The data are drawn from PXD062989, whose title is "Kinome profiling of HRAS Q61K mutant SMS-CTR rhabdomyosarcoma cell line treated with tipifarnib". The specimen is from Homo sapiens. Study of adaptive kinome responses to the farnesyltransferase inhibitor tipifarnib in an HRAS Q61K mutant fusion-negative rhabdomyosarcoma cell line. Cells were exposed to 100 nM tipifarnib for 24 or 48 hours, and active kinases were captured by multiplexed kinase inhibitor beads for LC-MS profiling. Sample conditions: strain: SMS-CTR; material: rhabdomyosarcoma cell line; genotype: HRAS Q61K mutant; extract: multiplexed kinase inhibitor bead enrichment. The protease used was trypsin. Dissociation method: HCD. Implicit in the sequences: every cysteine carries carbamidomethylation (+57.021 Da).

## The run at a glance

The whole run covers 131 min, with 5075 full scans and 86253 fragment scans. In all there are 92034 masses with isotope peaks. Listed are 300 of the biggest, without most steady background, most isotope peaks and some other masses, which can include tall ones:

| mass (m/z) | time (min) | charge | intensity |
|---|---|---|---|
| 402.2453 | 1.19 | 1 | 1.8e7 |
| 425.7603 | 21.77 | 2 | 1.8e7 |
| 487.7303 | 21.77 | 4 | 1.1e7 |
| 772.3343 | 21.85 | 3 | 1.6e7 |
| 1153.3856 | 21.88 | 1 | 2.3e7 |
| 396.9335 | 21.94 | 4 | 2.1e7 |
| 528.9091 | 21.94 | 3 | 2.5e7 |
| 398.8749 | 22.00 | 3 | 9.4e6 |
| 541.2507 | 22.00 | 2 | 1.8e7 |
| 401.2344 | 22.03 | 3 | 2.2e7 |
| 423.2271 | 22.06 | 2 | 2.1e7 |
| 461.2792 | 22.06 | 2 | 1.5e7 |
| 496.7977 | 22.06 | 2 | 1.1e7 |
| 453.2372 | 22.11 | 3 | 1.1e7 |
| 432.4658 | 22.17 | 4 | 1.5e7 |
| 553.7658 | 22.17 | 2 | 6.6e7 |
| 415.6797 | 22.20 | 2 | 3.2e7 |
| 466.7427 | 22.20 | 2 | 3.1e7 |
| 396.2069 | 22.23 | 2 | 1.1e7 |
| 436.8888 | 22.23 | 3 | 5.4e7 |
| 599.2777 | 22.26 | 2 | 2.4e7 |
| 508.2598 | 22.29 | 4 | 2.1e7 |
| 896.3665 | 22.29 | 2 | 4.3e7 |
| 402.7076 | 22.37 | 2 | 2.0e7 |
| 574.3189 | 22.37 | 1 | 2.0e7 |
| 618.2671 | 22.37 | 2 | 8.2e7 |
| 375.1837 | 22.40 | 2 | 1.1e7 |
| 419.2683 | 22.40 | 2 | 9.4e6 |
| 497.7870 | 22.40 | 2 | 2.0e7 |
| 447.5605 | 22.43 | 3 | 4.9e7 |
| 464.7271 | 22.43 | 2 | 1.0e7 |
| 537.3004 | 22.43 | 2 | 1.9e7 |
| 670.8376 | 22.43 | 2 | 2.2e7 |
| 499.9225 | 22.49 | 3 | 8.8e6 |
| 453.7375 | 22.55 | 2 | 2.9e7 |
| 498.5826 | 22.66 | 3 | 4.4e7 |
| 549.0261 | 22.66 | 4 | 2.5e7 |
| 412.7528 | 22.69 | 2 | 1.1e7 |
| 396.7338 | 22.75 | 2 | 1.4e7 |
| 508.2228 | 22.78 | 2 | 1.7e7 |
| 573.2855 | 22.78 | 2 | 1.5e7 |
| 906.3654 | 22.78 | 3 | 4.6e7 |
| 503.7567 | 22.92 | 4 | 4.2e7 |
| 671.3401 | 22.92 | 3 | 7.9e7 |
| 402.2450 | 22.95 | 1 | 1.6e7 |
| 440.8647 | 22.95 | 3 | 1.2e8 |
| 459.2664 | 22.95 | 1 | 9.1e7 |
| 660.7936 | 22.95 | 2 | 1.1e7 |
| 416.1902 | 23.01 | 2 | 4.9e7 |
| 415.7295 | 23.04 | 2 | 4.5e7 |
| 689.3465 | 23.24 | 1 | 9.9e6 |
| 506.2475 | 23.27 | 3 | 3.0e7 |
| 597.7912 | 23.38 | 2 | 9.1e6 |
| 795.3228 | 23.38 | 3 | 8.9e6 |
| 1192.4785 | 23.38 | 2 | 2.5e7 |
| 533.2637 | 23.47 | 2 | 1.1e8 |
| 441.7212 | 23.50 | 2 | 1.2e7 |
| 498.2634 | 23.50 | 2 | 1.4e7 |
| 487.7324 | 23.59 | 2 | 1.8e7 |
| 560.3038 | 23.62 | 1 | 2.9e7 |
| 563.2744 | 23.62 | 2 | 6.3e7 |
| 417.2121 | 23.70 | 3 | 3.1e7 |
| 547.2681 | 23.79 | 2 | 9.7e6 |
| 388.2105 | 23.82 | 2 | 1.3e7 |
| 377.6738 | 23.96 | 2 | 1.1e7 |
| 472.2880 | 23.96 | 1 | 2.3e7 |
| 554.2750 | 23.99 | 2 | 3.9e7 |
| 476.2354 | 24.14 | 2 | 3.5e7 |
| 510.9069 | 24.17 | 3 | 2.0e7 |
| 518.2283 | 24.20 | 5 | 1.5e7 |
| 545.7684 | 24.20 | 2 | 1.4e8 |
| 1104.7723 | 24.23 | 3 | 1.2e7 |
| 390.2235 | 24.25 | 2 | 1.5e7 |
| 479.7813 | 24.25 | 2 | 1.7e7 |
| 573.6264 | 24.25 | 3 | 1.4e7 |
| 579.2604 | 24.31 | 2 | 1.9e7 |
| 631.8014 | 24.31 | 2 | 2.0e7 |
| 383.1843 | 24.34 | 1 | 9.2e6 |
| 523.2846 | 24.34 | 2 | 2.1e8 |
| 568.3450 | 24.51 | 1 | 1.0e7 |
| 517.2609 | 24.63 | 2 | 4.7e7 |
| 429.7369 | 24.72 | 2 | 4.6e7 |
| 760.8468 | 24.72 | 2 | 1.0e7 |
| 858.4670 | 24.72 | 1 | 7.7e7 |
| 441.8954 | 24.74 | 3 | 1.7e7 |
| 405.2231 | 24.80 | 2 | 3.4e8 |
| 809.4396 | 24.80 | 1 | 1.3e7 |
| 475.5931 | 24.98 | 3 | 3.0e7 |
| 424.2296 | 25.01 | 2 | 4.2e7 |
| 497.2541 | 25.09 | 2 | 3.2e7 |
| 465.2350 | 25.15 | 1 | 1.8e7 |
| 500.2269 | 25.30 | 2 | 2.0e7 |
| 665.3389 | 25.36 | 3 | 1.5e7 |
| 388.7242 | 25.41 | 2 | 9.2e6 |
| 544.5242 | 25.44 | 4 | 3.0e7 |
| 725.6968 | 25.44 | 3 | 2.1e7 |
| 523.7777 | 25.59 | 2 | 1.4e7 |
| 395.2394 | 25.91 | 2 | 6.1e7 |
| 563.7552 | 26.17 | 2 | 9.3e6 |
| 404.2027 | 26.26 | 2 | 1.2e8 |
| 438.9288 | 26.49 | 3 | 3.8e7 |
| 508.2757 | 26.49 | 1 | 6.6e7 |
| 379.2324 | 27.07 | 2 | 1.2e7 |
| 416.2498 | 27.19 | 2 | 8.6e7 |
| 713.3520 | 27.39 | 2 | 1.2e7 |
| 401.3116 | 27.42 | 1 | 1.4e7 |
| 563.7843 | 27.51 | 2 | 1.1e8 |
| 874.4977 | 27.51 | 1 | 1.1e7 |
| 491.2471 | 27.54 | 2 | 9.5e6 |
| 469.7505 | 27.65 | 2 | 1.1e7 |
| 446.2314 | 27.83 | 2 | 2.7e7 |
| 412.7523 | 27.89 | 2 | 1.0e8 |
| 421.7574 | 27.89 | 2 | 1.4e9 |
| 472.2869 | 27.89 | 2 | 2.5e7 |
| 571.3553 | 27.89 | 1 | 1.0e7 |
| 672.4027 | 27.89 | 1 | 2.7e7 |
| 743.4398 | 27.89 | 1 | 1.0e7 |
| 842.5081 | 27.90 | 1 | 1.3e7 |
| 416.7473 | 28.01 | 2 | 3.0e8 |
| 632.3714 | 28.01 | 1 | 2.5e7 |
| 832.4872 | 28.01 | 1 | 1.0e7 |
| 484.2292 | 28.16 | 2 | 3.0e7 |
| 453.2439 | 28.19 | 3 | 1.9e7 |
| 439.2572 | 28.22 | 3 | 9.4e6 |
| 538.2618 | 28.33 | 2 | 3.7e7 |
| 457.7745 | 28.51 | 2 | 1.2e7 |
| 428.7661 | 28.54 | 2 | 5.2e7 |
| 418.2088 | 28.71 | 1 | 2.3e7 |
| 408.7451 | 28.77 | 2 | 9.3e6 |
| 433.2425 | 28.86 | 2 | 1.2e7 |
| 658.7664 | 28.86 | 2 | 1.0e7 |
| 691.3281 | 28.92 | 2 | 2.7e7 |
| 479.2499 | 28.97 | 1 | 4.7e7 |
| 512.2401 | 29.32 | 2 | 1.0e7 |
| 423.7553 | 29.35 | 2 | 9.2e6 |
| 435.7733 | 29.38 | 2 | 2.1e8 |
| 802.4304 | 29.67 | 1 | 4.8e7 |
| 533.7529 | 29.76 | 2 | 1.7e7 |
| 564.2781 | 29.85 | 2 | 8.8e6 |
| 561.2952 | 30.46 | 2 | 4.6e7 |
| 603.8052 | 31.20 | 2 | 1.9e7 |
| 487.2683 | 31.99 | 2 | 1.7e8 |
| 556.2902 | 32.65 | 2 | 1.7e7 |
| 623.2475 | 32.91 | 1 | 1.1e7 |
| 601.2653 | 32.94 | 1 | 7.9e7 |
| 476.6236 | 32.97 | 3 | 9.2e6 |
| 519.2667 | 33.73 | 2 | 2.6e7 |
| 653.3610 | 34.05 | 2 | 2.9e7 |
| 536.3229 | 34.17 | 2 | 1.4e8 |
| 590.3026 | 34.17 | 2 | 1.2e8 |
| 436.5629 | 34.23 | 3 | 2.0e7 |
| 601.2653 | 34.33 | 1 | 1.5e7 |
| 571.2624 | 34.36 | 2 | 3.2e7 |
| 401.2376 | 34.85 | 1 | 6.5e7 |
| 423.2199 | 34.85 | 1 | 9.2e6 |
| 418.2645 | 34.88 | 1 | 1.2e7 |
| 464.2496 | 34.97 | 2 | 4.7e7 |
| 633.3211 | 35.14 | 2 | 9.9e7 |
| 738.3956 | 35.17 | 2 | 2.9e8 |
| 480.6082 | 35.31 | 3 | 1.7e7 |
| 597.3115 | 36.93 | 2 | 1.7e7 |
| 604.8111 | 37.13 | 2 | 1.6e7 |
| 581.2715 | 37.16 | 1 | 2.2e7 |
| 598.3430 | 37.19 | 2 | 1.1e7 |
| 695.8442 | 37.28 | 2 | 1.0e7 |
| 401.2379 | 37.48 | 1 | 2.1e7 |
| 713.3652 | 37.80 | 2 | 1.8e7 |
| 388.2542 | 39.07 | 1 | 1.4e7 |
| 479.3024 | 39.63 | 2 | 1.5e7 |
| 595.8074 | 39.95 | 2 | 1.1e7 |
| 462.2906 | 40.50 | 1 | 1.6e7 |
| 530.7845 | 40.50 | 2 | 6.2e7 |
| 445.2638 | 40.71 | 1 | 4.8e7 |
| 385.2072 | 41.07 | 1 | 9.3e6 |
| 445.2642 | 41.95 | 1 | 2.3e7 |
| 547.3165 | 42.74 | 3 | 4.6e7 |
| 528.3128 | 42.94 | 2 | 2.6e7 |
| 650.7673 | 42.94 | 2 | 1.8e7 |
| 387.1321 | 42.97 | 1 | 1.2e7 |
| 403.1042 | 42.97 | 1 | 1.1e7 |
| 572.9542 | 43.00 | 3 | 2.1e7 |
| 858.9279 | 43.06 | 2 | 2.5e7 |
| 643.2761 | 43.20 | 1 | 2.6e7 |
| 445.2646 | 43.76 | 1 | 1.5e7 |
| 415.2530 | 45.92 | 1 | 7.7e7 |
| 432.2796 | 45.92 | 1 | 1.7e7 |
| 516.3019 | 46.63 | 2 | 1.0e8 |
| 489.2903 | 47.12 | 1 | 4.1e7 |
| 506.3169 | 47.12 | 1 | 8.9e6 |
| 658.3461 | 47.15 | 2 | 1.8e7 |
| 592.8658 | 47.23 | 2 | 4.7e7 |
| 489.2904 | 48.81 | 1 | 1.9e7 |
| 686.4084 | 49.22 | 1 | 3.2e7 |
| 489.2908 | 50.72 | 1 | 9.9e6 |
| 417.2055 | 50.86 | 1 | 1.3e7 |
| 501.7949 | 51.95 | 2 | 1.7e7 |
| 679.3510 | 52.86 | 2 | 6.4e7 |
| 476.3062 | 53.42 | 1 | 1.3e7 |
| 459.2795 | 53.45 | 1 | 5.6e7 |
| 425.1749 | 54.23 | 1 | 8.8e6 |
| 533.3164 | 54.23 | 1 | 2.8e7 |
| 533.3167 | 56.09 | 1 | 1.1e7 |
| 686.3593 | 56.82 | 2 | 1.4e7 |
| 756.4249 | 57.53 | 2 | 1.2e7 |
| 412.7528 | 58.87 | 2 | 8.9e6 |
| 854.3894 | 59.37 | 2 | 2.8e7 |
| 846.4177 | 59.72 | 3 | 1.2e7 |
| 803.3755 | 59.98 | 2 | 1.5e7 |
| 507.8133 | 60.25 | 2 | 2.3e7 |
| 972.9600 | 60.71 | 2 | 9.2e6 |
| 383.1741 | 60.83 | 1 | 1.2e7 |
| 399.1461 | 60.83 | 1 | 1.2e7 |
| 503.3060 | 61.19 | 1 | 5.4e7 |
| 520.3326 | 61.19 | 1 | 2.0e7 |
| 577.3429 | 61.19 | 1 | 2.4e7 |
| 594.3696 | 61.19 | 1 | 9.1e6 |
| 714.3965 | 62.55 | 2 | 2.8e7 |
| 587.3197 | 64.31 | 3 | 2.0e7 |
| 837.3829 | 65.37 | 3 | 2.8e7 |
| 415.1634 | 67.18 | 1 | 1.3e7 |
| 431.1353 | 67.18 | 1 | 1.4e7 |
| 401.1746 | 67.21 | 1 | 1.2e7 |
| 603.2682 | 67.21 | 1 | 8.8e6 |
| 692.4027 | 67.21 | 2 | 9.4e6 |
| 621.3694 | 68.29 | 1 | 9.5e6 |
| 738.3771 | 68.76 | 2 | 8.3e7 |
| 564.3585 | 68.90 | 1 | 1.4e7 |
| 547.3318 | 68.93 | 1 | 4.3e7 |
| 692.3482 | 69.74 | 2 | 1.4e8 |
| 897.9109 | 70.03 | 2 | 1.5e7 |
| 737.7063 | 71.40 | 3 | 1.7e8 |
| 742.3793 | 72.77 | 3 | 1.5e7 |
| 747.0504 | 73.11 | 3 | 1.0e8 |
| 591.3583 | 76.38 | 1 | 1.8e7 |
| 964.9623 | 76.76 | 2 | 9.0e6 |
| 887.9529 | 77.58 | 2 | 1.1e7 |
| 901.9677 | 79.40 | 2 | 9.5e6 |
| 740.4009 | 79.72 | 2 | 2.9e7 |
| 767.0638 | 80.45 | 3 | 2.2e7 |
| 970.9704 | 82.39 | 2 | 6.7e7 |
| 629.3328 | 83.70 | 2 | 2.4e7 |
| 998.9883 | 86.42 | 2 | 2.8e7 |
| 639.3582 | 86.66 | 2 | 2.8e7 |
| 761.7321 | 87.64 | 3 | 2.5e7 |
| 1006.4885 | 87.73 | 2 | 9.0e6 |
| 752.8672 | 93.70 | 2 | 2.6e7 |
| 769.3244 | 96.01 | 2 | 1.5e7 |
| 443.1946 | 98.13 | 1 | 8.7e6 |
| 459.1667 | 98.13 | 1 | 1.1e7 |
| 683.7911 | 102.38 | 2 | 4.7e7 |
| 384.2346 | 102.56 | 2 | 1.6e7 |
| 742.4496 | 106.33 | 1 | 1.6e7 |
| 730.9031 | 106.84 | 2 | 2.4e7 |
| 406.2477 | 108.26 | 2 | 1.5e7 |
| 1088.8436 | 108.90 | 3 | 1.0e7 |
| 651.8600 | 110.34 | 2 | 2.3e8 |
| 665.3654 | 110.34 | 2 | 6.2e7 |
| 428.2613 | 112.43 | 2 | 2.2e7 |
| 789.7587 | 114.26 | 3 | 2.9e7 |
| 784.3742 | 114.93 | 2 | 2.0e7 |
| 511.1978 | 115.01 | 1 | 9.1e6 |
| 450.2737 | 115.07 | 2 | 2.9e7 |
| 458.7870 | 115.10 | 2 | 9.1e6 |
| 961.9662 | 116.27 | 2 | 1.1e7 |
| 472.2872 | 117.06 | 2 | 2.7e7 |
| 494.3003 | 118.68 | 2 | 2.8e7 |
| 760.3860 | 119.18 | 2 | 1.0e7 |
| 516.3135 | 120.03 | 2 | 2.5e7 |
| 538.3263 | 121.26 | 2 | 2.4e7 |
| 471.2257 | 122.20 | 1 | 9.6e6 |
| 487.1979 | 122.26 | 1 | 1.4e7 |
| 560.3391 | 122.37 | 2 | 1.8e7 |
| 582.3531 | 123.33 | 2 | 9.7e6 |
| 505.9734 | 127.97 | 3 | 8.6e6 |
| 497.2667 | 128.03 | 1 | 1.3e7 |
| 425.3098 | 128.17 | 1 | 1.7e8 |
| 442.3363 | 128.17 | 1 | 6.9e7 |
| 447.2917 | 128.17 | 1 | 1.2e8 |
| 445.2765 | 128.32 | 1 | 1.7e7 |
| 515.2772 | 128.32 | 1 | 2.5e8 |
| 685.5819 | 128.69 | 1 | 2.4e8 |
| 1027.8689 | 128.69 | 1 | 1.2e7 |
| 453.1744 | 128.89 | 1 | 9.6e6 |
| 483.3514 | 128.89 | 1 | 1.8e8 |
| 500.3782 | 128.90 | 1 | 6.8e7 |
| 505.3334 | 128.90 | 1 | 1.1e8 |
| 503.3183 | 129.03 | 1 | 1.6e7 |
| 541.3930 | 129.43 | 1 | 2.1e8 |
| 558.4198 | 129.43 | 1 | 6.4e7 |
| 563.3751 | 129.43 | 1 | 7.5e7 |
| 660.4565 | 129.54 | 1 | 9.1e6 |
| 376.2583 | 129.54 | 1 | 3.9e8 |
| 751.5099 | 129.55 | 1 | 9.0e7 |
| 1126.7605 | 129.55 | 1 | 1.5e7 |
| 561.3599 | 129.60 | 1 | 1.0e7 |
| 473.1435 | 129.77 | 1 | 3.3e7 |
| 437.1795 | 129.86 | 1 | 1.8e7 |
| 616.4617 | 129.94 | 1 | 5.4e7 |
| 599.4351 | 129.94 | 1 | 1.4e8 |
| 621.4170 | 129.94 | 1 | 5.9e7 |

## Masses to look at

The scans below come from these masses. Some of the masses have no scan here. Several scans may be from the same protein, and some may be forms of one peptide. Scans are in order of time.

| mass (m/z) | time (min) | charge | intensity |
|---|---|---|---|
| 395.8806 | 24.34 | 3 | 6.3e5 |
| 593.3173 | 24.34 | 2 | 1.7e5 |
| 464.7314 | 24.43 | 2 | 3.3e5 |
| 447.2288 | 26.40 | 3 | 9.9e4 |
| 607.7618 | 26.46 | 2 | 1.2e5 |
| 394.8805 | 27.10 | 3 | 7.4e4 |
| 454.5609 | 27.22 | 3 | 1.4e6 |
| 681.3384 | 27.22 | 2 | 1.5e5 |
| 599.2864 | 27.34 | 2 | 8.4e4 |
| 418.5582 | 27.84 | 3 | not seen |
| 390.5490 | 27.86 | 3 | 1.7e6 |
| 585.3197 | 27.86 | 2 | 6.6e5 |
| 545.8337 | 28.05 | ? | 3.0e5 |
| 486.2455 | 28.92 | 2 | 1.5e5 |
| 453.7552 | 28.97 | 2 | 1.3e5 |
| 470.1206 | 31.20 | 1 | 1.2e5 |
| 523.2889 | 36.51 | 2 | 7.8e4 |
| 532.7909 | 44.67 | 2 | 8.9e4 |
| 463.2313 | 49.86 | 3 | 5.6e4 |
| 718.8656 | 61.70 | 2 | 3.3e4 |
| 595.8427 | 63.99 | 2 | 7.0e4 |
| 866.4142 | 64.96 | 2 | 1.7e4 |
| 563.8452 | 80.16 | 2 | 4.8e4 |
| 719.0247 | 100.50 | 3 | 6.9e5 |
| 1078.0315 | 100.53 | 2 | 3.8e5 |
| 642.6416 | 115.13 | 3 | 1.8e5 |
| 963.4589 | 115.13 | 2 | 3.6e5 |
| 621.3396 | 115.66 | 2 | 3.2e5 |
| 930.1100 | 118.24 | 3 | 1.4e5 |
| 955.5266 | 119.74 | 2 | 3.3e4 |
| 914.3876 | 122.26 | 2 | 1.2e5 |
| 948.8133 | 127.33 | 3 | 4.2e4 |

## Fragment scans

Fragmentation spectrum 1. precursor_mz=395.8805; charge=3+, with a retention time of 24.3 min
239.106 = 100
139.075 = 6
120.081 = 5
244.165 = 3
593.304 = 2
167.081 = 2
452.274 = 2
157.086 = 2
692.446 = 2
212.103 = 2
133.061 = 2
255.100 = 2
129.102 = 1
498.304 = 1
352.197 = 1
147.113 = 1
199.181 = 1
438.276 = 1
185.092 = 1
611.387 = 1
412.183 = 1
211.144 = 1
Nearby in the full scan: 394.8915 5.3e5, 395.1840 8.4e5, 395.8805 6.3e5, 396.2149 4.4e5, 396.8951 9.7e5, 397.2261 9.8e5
Interpreted peaks: {"147.113": "y1 +K", "498.304": "y4 +THL", "611.387": "y5 +L", "129.102": "y1-H2O", "692.446": "y6-H2O", "412.183": "b4-CH4SO"}
Assignment: M(+15.99)AQEVLTHLK (high, 90%)
Source protein: Exportin-1 (XPO1, O14980)

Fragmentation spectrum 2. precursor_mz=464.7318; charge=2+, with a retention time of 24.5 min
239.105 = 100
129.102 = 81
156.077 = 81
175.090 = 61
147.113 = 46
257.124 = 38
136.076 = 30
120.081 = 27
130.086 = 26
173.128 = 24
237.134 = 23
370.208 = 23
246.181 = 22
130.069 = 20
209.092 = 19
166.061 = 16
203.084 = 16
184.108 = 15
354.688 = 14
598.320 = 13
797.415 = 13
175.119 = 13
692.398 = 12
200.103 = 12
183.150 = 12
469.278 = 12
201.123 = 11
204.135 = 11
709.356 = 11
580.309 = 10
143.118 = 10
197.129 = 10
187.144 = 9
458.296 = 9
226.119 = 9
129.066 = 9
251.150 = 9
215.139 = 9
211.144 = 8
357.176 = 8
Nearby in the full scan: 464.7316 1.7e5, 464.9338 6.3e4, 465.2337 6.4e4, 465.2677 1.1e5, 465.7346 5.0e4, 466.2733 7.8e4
Interpreted peaks: {"156.077": "y1 +H", "257.124": "y2 +T", "370.208": "y3 +L", "469.278": "y4 +V", "598.320": "y5 +E", "797.415": "y7 +AQ", "203.084": "b2 +MA", "580.309": "y5-H2O", "709.356": "y6-NH3", "354.688": "y6-H2O 2+", "175.090": "a2", "357.176": "int QEV"}
Assignment: MAQEVLTH (very high, 99%)
Source protein: Exportin-1 (XPO1, O14980)

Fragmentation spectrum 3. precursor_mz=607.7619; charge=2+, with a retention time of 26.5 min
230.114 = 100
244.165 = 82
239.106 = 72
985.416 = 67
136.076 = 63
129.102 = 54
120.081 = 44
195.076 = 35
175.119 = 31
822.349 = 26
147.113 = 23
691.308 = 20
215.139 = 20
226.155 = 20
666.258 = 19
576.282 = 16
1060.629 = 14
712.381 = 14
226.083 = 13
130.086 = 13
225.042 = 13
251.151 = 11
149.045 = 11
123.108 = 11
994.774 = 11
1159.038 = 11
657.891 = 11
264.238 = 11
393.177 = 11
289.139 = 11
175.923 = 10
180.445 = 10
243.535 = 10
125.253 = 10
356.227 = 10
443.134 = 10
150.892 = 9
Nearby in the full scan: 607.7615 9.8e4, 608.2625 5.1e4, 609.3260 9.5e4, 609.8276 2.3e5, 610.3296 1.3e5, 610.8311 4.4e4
Interpreted peaks: {"147.113": "y1 +K", "244.165": "y2 +P", "576.282": "y6", "691.308": "y7 +D", "822.349": "y8 +M", "985.416": "y9 +Y", "230.114": "b2 +TQ", "393.177": "b3 +Y", "129.102": "y1-H2O", "130.086": "y1-NH3", "226.155": "y2-H2O", "136.076": "imm(Y)"}
Assignment: TQYMDGSGMPK (very high, 99%)
Source protein: Calcium/calmodulin-dependent protein kinase type II subunit delta (CAMK2D, Q13557)

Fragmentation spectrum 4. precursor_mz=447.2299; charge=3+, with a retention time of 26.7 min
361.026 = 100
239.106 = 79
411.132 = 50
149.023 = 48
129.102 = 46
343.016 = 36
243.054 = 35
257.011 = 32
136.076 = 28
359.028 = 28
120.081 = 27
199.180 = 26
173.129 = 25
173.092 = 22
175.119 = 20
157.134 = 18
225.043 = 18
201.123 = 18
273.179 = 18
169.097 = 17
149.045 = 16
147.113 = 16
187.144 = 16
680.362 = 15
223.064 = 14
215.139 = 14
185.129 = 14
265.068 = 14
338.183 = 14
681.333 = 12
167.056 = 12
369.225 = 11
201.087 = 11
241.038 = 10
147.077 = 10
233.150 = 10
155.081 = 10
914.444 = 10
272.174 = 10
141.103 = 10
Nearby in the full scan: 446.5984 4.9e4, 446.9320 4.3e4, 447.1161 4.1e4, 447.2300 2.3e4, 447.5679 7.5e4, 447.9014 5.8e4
Interpreted peaks: {"175.119": "y1 +R", "272.174": "y2 +P", "369.225": "y3 +P", "201.123": "b2 +LS", "173.129": "a2", "120.081": "imm(F)"}
Assignment: LSGSQHFDVPPR (low, 40%)
Source protein: Exportin-1 (XPO1, O14980), if the peptide is right

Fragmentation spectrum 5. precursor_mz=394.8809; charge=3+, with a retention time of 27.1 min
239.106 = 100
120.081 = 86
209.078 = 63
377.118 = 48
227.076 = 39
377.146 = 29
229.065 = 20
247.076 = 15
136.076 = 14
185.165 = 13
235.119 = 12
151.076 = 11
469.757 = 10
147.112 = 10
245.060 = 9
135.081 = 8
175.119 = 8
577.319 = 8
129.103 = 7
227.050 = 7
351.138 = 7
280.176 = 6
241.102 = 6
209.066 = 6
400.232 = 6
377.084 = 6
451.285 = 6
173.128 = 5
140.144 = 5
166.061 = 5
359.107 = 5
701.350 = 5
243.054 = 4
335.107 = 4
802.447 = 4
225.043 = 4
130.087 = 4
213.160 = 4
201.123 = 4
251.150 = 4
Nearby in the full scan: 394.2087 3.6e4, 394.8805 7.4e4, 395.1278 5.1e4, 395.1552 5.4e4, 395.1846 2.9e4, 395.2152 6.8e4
Interpreted peaks: {"147.112": "y1 +K", "469.757": "y8 2+", "129.103": "y1-H2O", "130.087": "y1-NH3", "120.081": "imm(F)"}
Assignment: FPHLQDAQVK (very low, 35%)
Source protein: Exportin-1 (XPO1, O14980), if the peptide is right

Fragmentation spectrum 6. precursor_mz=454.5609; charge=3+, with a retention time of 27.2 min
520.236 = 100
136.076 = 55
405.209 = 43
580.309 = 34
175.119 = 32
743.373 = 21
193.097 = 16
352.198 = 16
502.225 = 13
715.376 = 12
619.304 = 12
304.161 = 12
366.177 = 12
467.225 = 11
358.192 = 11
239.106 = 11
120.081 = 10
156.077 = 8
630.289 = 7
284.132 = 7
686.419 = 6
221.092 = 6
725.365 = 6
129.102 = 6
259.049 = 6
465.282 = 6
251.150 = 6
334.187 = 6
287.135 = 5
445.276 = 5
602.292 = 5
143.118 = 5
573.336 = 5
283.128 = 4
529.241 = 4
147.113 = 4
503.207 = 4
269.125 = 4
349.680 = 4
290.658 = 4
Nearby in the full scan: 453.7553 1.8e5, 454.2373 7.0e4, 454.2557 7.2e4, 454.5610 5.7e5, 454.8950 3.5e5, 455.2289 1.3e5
Interpreted peaks: {"175.119": "y1 +R", "304.161": "y2 +E", "405.209": "y3 +T", "520.236": "y4 +D", "619.304": "y5 +V", "352.198": "b3 +LTH", "465.282": "b4 +L", "580.309": "b5 +D", "290.658": "b5 2+", "743.373": "b6 +Y", "287.135": "y2-NH3", "502.225": "y4-H2O", "503.207": "y4-NH3", "334.187": "b3-H2O", "725.365": "b6-H2O", "715.376": "a6", "251.150": "int HL", "366.177": "int HLD", "467.225": "int THLD", "529.241": "int HLDY", "136.076": "imm(Y)"}
Assignment: LTHLDYVDTER (very high, 99%)
Source protein: Exportin-1 (XPO1, O14980)

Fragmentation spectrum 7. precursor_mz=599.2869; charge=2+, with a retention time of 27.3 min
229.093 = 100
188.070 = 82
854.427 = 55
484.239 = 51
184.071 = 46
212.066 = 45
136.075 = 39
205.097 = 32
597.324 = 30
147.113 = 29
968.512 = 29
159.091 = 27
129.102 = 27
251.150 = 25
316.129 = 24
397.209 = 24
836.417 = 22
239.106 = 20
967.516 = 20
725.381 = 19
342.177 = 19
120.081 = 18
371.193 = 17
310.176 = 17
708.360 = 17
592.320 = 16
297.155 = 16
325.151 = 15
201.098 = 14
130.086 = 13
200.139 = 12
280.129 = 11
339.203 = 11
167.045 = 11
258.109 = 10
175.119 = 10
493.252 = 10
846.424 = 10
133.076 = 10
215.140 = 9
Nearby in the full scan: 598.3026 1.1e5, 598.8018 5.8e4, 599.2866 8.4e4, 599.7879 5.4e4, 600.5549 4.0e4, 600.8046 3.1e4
Interpreted peaks: {"205.097": "y1 +W", "251.150": "b2 +LH", "493.252": "b4 +NQ", "592.320": "b5 +V", "316.129": "y2-H2O", "846.424": "b8-H2O", "159.091": "imm(W)"}
Assignment: LHNQVNGTEW (high, 90%)
Source protein: Exportin-1 (XPO1, O14980)

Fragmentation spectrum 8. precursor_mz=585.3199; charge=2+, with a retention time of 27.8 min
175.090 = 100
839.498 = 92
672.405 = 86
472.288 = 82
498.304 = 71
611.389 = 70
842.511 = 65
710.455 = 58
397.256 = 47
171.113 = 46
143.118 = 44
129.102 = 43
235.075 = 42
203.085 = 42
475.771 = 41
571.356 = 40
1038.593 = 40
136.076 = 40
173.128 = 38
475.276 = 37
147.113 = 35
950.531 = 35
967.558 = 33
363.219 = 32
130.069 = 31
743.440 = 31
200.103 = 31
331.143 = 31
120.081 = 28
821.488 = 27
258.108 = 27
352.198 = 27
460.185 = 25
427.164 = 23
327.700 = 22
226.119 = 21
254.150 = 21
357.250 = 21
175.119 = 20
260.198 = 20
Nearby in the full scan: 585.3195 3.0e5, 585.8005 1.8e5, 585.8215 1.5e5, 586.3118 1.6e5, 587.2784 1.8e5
Relative to scan 1, the neutral mass is about 15.99 Da lighter. Shared peaks include that scan's y1, y4 and y5.
Interpreted peaks: {"147.113": "y1 +K", "260.198": "y2 +L", "397.256": "y3 +H", "498.304": "y4 +T", "611.389": "y5 +L", "710.455": "y6 +V", "839.498": "y7 +E", "967.558": "y8 +Q", "1038.593": "y9 +A", "203.085": "b2 +MA", "331.143": "b3 +Q", "460.185": "b4 +E", "129.102": "y1-H2O", "821.488": "y7-H2O", "950.531": "y8-NH3", "475.276": "y8-H2O 2+", "475.771": "y8-NH3 2+", "175.090": "a2", "200.103": "int AQ", "258.108": "int QE", "352.198": "int LTH"}
Assignment: MAQEVLTHLK (very high, 99%)
Source protein: Exportin-1 (XPO1, O14980)

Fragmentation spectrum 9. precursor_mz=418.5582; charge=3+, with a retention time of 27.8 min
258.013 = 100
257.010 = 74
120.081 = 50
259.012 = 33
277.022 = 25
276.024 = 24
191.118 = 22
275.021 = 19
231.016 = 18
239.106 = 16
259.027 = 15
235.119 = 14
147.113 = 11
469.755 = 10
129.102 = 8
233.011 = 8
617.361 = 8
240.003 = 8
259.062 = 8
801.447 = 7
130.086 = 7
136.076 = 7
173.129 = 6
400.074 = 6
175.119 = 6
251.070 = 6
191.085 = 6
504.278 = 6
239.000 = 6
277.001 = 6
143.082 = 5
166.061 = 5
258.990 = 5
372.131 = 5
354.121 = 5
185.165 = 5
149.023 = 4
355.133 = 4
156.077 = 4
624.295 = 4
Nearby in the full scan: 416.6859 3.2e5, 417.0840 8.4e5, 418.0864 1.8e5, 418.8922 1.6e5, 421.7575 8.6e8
Interpreted peaks: {"147.113": "y1 +K", "801.447": "y7", "469.755": "y8 2+ +H", "129.102": "y1-H2O", "130.086": "y1-NH3", "191.118": "a2", "120.081": "imm(F)"}
Assignment: AFPHLQDAQVK (low, 60%)
Source protein: Exportin-1 (XPO1, O14980), if the peptide is right

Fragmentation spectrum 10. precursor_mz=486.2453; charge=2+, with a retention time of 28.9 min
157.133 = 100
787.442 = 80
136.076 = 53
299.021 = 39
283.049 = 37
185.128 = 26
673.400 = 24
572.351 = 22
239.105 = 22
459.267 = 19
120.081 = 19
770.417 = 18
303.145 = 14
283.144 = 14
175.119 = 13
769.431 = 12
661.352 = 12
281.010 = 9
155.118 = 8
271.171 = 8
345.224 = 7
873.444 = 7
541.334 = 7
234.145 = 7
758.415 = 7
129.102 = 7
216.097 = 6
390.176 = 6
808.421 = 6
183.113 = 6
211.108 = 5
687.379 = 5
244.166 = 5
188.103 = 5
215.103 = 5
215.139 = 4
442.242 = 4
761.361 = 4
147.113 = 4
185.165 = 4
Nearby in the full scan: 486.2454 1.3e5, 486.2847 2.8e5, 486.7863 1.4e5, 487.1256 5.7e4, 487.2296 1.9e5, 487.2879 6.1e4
Interpreted peaks: {"147.113": "y1 +K", "234.145": "y2 +S", "661.352": "y6", "808.421": "y7 +F", "129.102": "y1-H2O", "283.144": "a2", "120.081": "imm(F)", "136.076": "imm(Y)"}
Assignment: YFENALSK (moderate, 70%)
Source protein: Calcium/calmodulin-dependent protein kinase type II subunit delta (CAMK2D, Q13557), if the peptide is right

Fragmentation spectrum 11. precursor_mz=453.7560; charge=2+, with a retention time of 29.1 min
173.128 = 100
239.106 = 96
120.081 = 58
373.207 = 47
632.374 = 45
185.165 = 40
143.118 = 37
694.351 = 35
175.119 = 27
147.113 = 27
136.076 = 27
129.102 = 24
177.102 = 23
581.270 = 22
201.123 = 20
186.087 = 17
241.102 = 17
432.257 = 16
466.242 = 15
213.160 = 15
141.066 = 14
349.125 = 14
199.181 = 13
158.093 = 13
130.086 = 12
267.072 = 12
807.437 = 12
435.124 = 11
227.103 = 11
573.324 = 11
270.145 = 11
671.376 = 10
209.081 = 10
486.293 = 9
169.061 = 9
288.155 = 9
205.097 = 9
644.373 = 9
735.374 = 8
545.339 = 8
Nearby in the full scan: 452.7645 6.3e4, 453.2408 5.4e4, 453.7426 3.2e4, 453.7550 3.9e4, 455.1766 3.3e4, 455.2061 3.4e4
Interpreted peaks: {"175.119": "y1 +R", "466.242": "y3 +YQ", "581.270": "y4 +D", "694.351": "y5 +I", "807.437": "y6 +L", "213.160": "b2 +VL", "158.093": "y1-NH3", "185.165": "a2", "136.076": "imm(Y)"}
Assignment: VLIDYQR (very high, 99%)
Source protein: Exportin-1 (XPO1, O14980)

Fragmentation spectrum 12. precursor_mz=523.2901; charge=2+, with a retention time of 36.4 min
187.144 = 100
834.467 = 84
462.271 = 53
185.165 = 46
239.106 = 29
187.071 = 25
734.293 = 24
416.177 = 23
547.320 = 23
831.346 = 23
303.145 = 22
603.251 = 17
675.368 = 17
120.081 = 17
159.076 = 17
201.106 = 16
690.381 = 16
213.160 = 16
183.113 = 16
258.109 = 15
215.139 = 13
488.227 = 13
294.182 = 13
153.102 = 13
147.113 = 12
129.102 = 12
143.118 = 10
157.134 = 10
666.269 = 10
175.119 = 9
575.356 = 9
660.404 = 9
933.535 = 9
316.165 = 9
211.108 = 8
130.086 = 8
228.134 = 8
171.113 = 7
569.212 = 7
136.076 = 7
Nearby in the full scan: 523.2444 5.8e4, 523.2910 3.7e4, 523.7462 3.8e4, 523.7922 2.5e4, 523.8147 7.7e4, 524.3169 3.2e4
Interpreted peaks: {"147.113": "y1 +K", "294.182": "y2 +F", "462.271": "y4 +PA", "575.356": "y5 +I", "690.381": "y6 +D", "228.134": "b2 +LN", "129.102": "y1-H2O", "130.086": "y1-NH3", "211.108": "b2-NH3", "120.081": "imm(F)"}
Assignment: LNQDIPAFK (very high, 99%)
Source protein: Exportin-1 (XPO1, O14980)

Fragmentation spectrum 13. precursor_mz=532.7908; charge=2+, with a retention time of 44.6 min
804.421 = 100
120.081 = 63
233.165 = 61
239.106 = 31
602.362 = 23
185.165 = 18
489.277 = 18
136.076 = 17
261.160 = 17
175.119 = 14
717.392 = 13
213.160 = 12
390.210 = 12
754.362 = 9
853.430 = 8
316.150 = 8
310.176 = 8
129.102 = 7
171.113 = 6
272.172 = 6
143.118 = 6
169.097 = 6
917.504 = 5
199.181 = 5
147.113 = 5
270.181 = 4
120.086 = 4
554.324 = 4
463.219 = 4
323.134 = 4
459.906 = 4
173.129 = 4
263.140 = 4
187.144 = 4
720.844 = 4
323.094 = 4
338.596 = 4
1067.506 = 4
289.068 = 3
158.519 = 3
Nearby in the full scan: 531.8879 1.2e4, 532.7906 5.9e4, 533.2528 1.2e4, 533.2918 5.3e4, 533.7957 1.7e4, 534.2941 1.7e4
Interpreted peaks: {"175.119": "y1 +R", "390.210": "y4 +GAS", "489.277": "y5 +V", "602.362": "y6 +I", "717.392": "y7 +D", "804.421": "y8 +S", "917.504": "y9 +I", "261.160": "b2 +FI", "463.219": "b4 +SD", "233.165": "a2", "185.165": "int IV-CO", "213.160": "int IV", "270.181": "int IVG", "316.150": "int ISD", "120.081": "imm(F)"}
Assignment: FISDIVGASR (very high, 99%)
Source protein: Exportin-1 (XPO1, O14980)

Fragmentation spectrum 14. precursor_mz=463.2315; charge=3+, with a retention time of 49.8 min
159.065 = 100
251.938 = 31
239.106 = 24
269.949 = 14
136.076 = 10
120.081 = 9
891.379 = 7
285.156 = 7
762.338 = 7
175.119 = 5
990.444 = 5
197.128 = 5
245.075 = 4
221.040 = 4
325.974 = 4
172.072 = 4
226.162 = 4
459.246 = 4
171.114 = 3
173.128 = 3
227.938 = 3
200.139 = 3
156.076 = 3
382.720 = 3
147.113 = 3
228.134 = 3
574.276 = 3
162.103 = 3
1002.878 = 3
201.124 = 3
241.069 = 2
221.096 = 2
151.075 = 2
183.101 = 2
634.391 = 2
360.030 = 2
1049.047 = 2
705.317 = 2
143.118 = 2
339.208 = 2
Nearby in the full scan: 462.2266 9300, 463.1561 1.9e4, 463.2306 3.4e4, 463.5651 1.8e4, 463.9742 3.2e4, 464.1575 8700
Interpreted peaks: {"175.119": "y1 +R", "459.246": "y3 +FH", "574.276": "y4 +D", "705.317": "y5 +M", "762.338": "y6 +G", "891.379": "y7 +E", "990.444": "y8 +V", "171.114": "b2 +LG", "285.156": "b3 +N", "143.118": "a2", "120.081": "imm(F)"}
Assignment: LGNLVEGMDFHR (very high, 99%)
Source protein: Calcium/calmodulin-dependent protein kinase type II subunit delta (CAMK2D, Q13557) (or a close relative)

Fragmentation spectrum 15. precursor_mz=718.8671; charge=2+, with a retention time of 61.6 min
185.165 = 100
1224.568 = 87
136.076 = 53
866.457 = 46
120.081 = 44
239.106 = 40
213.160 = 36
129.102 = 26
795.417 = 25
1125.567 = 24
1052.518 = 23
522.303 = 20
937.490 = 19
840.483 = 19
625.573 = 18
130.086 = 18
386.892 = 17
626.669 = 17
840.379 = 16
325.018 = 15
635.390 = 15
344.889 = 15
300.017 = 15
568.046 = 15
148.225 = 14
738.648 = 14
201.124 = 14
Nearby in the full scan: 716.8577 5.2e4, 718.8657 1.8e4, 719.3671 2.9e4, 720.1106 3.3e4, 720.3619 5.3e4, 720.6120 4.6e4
Interpreted peaks: {"522.303": "y4", "635.390": "y5 +I", "795.417": "y6 +C", "866.457": "y7 +A", "937.490": "y8 +A", "1052.518": "y9 +D", "1224.568": "y11 +GD", "213.160": "b2 +LV", "185.165": "a2", "136.076": "imm(Y)"}
Assignment: LVGDDAACIAYIR (very high, 99%)
Source protein: Calcium/calmodulin-dependent protein kinase type II subunit delta (CAMK2D, Q13557)

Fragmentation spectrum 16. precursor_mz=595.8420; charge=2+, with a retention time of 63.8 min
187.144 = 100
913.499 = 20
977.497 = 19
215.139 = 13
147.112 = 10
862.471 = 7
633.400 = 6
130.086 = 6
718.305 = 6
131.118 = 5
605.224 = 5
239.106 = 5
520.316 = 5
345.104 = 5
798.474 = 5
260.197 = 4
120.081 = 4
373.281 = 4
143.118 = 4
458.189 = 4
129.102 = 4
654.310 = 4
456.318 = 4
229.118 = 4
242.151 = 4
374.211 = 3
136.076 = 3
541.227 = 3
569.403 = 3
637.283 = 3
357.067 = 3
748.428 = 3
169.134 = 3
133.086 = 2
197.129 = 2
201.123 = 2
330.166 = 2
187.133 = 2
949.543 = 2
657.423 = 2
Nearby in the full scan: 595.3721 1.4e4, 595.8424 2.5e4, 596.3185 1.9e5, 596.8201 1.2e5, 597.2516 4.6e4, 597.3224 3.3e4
Interpreted peaks: {"147.112": "y1 +K", "260.197": "y2 +L", "373.281": "y3 +L", "657.423": "y6 +VAN", "949.543": "y8 +EY", "242.151": "b2 +LQ", "129.102": "y1-H2O", "130.086": "y1-NH3", "136.076": "imm(Y)"}
Assignment: LQEYVANLLK (moderate, 80%)
Source protein: Exportin-1 (XPO1, O14980), if the peptide is right

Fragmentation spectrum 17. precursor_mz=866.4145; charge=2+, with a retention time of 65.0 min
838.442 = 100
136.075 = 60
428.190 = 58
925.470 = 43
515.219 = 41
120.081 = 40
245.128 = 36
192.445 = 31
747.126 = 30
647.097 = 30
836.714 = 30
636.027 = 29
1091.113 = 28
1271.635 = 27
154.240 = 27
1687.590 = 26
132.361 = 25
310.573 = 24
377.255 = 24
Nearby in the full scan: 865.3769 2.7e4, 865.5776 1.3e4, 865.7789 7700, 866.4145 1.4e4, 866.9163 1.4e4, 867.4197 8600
Interpreted peaks: {"428.190": "y4", "515.219": "y5 +S", "838.442": "y8 +PLL", "925.470": "y9 +S", "1271.635": "y13", "245.128": "int PF", "120.081": "imm(F)"}
Assignment: ESPFSTSASPLLSGSQH (high, 90%)
Source protein: Exportin-1 (XPO1, O14980)

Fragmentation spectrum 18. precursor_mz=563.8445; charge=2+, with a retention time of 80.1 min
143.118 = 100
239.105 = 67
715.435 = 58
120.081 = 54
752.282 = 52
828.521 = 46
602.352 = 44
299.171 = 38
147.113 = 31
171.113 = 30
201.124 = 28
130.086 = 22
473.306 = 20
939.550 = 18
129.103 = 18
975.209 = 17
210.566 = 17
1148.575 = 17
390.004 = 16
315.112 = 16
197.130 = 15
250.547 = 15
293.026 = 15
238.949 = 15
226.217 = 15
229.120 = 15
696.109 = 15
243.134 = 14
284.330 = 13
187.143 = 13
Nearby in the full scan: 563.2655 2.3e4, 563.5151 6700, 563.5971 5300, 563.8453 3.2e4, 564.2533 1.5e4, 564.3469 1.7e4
Interpreted peaks: {"147.113": "y1 +K", "473.306": "y4 +NVI", "602.352": "y5 +E", "715.435": "y6 +L", "828.521": "y7 +I", "171.113": "b2 +GL", "299.171": "b3 +Q", "129.103": "y1-H2O", "130.086": "y1-NH3", "939.550": "y8-NH3", "143.118": "a2", "243.134": "int LE"}
Assignment: GLQILENVIK (very high, 99%)
Source protein: Exportin-1 (XPO1, O14980)

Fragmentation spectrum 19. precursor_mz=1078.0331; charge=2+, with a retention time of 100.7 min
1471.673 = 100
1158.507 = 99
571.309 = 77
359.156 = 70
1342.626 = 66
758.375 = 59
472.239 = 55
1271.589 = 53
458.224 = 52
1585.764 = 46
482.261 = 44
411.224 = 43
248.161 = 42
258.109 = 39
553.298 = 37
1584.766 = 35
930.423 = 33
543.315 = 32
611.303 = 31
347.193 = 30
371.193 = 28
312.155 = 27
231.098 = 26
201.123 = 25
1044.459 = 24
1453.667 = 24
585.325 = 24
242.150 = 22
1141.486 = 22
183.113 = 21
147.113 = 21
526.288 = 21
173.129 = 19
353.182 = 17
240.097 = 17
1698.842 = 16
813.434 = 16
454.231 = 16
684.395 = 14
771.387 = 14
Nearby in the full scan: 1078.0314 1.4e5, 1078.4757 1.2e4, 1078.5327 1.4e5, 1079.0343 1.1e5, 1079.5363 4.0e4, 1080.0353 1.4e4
Interpreted peaks: {"147.113": "y1 +K", "248.161": "y2 +T", "411.224": "y3 +Y", "482.261": "y4 +A", "611.303": "y5 +E", "758.375": "y6 +F", "930.423": "y8 +GD", "1044.459": "y9 +N", "1158.507": "y10 +N", "1271.589": "y11 +I", "1342.626": "y12 +A", "1471.673": "y13 +E", "1584.766": "y14 +I", "201.123": "b2 +VT", "458.224": "b4 +EQ", "571.309": "b5 +L", "684.395": "b6 +I", "813.434": "b7 +E", "1141.486": "y10-NH3", "1453.667": "y13-H2O", "183.113": "b2-H2O", "312.155": "b3-H2O", "553.298": "b5-H2O", "173.129": "a2", "543.315": "a5", "231.098": "int TE", "240.097": "int EQ-H2O", "242.150": "int QL", "258.109": "int EQ", "353.182": "int EQL-H2O", "359.156": "int TEQ", "371.193": "int EQL", "472.239": "int TEQL", "1585.764": "y14 13C"}
Assignment: VTEQLIEAINNGDFEAYTK (very high, 99%)
Source protein: Calcium/calmodulin-dependent protein kinase type II subunit delta (CAMK2D, Q13557)

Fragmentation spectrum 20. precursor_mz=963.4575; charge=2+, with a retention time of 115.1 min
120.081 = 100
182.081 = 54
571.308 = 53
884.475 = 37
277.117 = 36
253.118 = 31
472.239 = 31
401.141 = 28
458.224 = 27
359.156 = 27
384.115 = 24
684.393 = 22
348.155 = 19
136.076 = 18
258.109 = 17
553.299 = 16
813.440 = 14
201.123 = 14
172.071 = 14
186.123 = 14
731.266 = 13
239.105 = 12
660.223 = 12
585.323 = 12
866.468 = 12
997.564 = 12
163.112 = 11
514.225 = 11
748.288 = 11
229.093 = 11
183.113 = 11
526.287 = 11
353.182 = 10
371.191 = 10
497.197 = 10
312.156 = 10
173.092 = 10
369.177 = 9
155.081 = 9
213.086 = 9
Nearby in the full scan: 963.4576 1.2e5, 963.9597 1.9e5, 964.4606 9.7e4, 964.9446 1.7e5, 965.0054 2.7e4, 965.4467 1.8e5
Relative to scan 19, the neutral mass is about 229.15 Da lighter. Shared peaks include scan 19's b2, b4, b5, b6 and b7. Shifted by that mass: scan 19's y4 to 253.118 (y2 here).
Interpreted peaks: {"182.081": "y1 +Y", "253.118": "y2 +A", "201.123": "b2 +VT", "458.224": "b4 +EQ", "571.308": "b5 +L", "684.393": "b6 +I", "813.440": "b7 +E", "884.475": "b8 +A", "997.564": "b9 +I", "183.113": "b2-H2O", "312.156": "b3-H2O", "553.299": "b5-H2O", "866.468": "b8-H2O", "172.071": "int NG", "229.093": "int NN", "258.109": "int EQ", "277.117": "int FE", "348.155": "int FEA", "353.182": "int EQL-H2O", "359.156": "int TEQ", "371.191": "int EQL", "401.141": "int NNGD", "472.239": "int TEQL", "120.081": "imm(F)", "136.076": "imm(Y)"}
Assignment: VTEQLIEAINNGDFEAY (very high, 99%)
Source protein: Calcium/calmodulin-dependent protein kinase type II subunit delta (CAMK2D, Q13557)

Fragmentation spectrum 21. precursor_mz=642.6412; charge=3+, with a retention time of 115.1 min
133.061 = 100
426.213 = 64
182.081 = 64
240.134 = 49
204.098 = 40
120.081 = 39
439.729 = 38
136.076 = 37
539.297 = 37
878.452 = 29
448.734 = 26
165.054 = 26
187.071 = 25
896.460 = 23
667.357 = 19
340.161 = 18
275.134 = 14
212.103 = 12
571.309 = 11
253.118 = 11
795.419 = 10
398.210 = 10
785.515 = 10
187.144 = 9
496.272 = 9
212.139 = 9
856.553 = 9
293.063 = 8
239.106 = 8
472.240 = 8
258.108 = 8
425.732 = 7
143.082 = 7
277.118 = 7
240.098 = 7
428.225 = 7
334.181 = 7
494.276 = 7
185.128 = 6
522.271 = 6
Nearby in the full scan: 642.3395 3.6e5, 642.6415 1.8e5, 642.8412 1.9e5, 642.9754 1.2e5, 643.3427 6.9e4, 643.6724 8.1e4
Same neutral mass as scan 20, at another charge and at about the same time. The peaks in common include scan 20's b5, y1 and y2.
Interpreted peaks: {"182.081": "y1 +Y", "253.118": "y2 +A", "571.309": "b5", "667.357": "b6-NH3", "795.419": "b7-H2O", "472.240": "int TEQL", "120.081": "imm(F)", "136.076": "imm(Y)"}
Assignment: VTEQLIEAINNGDFEAY (low, 60%)
Source protein: Calcium/calmodulin-dependent protein kinase type II subunit delta (CAMK2D, Q13557), if the peptide is right

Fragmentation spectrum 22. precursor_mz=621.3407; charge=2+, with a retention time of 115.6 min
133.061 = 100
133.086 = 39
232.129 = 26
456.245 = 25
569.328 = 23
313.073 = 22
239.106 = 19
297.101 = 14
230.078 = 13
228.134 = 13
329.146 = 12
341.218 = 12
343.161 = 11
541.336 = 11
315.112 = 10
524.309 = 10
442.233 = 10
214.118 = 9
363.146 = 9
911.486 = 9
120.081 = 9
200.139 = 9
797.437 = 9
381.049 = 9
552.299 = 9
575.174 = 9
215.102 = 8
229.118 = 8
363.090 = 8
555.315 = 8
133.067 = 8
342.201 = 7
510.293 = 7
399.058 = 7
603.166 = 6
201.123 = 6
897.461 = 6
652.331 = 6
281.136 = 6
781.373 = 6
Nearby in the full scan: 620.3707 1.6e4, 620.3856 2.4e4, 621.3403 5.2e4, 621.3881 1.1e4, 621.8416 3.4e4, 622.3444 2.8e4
Interpreted peaks: {"133.061": "y1 +N", "232.129": "y2 +V", "229.118": "b2 +LD", "342.201": "b3 +I", "456.245": "b4 +N", "569.328": "b5 +L", "797.437": "b7 +LD", "911.486": "b8 +N", "214.118": "y2-H2O", "215.102": "y2-NH3", "552.299": "b5-NH3", "201.123": "a2", "541.336": "a5", "200.139": "int IN-CO", "228.134": "int IN", "230.078": "int DN", "329.146": "int DNV", "341.218": "int INL", "343.161": "int DIN", "442.233": "int LDNV"}
Assignment: LDINLLDNVVN (very high, 99%)
Source protein: Exportin-1 (XPO1, O14980)

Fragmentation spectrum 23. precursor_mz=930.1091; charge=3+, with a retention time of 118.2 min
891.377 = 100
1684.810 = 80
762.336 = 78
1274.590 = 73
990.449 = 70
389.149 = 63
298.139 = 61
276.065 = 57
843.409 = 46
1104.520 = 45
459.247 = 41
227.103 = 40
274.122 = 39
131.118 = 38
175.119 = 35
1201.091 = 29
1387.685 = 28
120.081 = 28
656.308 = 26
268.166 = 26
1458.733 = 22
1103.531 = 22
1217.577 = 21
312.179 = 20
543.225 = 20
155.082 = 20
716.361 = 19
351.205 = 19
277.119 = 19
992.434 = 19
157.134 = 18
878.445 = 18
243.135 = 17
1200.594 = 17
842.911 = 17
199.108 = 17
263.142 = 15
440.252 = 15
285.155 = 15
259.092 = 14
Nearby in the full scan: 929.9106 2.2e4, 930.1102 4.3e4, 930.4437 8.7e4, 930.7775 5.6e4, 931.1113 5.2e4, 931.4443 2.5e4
Against scan 14, the neutral mass is about 1400.63 Da heavier. Recurring here: scan 14's y1, y3, y6, y7 and y8.
Interpreted peaks: {"175.119": "y1 +R", "312.179": "y2 +H", "459.247": "y3 +F", "762.336": "y6 +GMD", "891.377": "y7 +E", "990.449": "y8 +V", "1103.531": "y9 +L", "1217.577": "y10 +N", "1274.590": "y11 +G", "1387.685": "y12 +L", "1458.733": "y13 +A", "1684.810": "y15 +PE", "842.911": "y15 2+", "1200.594": "y22 2+", "274.122": "b2 +IC", "389.149": "b3 +D", "543.225": "b5 +PG", "656.308": "b6 +L", "155.082": "int PG", "199.108": "int EP-CO", "227.103": "int EP", "268.166": "int PGL", "276.065": "int CD", "277.119": "int FE", "285.155": "int LGN", "298.139": "int PEA", "440.252": "int PGLTA", "120.081": "imm(F)", "1201.091": "y22 2+ 13C"}
Assignment: ICDPGLTAFEPEALGNLVEGMDFHR (very high, 99%)
Source protein: Calcium/calmodulin-dependent protein kinase type II subunit delta (CAMK2D, Q13557)

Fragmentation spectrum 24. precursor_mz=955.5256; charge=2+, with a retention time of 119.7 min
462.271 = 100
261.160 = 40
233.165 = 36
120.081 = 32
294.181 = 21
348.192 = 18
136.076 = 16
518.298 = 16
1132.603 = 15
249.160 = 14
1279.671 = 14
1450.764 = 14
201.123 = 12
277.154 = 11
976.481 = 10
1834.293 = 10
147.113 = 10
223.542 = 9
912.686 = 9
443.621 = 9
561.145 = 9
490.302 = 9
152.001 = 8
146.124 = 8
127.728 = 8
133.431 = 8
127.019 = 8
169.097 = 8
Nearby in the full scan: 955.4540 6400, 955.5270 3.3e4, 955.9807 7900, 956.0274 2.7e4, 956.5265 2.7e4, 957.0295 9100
Against scan 12, this peptide measures about 864.47 Da heavier. The peaks in common include scan 12's y1, y2 and y4.
Interpreted peaks: {"147.113": "y1 +K", "294.181": "y2 +F", "462.271": "y4 +PA", "1132.603": "y10", "1279.671": "y11 +F", "261.160": "b2 +LF", "518.298": "b5 +VTG", "277.154": "y2-NH3", "348.192": "y3-NH3", "233.165": "a2", "490.302": "a5", "169.097": "int PA", "201.123": "int VT", "120.081": "imm(F)"}
Assignment: LFVTGLFSLNQDIPAFK (high, 90%)
Source protein: Exportin-1 (XPO1, O14980)

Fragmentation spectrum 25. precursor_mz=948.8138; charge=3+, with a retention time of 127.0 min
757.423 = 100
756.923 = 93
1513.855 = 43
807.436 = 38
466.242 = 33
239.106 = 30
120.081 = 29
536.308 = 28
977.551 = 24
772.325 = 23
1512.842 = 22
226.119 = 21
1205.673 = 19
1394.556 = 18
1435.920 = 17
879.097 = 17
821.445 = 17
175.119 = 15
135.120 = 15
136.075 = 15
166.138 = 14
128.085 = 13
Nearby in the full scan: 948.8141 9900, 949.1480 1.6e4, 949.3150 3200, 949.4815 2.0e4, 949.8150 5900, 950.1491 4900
Against scan 11, the neutral mass is about 1937.92 Da heavier. Recurring here: that scan's y1, y3 and y6.
Interpreted peaks: {"175.119": "y1 +R", "466.242": "y3 +YQ", "807.436": "y6 +LID", "977.551": "y8 +AV", "1512.842": "y13", "756.923": "y13 2+", "772.325": "b7", "226.119": "int PQ", "536.308": "int PPLLD", "120.081": "imm(F)", "136.075": "imm(Y)", "757.423": "y13 2+ 13C"}
Assignment: SNDPQMVAENFVPPLLDAVLIDYQR (high, 90%)
Source protein: Exportin-1 (XPO1, O14980)

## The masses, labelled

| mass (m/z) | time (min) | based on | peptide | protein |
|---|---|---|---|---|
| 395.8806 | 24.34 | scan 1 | M(+15.99)AQEVLTHLK | XPO1 |
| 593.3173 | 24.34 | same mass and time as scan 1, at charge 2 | M(+15.99)AQEVLTHLK | XPO1 |
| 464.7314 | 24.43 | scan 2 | MAQEVLTH | XPO1 |
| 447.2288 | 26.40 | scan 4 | LSGSQHFDVPPR (only a guess) | XPO1, if the peptide is right |
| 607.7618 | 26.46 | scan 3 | TQYMDGSGMPK | CAMK2D |
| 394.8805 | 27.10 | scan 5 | FPHLQDAQVK (only a guess) | XPO1, if the peptide is right |
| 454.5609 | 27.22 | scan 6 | LTHLDYVDTER | XPO1 |
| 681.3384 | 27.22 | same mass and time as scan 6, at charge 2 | LTHLDYVDTER | XPO1 |
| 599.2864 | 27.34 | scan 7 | LHNQVNGTEW | XPO1 |
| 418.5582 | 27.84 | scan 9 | AFPHLQDAQVK (uncertain) | XPO1, if the peptide is right |
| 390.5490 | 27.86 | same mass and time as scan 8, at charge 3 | MAQEVLTHLK | XPO1 |
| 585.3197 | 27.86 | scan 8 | MAQEVLTHLK | XPO1 |
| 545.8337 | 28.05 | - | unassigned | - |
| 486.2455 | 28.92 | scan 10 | YFENALSK (uncertain) | CAMK2D, if the peptide is right |
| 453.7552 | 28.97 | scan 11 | VLIDYQR | XPO1 |
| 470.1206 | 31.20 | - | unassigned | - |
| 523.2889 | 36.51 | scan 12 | LNQDIPAFK | XPO1 |
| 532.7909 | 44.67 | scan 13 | FISDIVGASR | XPO1 |
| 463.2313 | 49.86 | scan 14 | LGNLVEGMDFHR | CAMK2D (or a close relative) |
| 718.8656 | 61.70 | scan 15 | LVGDDAACIAYIR | CAMK2D |
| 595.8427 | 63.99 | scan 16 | LQEYVANLLK (uncertain) | XPO1, if the peptide is right |
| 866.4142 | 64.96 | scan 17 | ESPFSTSASPLLSGSQH | XPO1 |
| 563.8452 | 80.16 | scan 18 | GLQILENVIK | XPO1 |
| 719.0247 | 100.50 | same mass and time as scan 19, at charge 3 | VTEQLIEAINNGDFEAYTK | CAMK2D |
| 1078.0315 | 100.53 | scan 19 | VTEQLIEAINNGDFEAYTK | CAMK2D |
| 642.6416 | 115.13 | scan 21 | VTEQLIEAINNGDFEAY (uncertain) | CAMK2D, if the peptide is right |
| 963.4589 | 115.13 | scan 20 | VTEQLIEAINNGDFEAY | CAMK2D |
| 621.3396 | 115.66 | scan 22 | LDINLLDNVVN | XPO1 |
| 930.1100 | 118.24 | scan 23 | ICDPGLTAFEPEALGNLVEGMDFHR | CAMK2D |
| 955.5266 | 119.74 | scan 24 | LFVTGLFSLNQDIPAFK | XPO1 |
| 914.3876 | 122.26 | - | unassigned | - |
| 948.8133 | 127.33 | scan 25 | SNDPQMVAENFVPPLLDAVLIDYQR | XPO1 |

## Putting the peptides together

- Scans 1, 2, 6, 7, 8, 11, 12, 13, 17, 18, 22, 24 and 25: 12 peptides of Exportin-1 (XPO1, O14980). These scans cover residues 23-33, 45-54, 79-88, 149-158, 383-399, 464-474, 480-489, 766-790 and 996-1012 of its 1071 residues. Scans 4, 5, 9 and 16 may belong here too.
- Scans 3, 14, 15, 19, 20 and 23: 6 peptides of Calcium/calmodulin-dependent protein kinase type II subunit delta (CAMK2D, Q13557). These scans cover residues 353-396, 421-433 and 435-445 of its 499 residues. 1 of the peptides could also come from a close relative. Scans 10 and 21 may belong here too.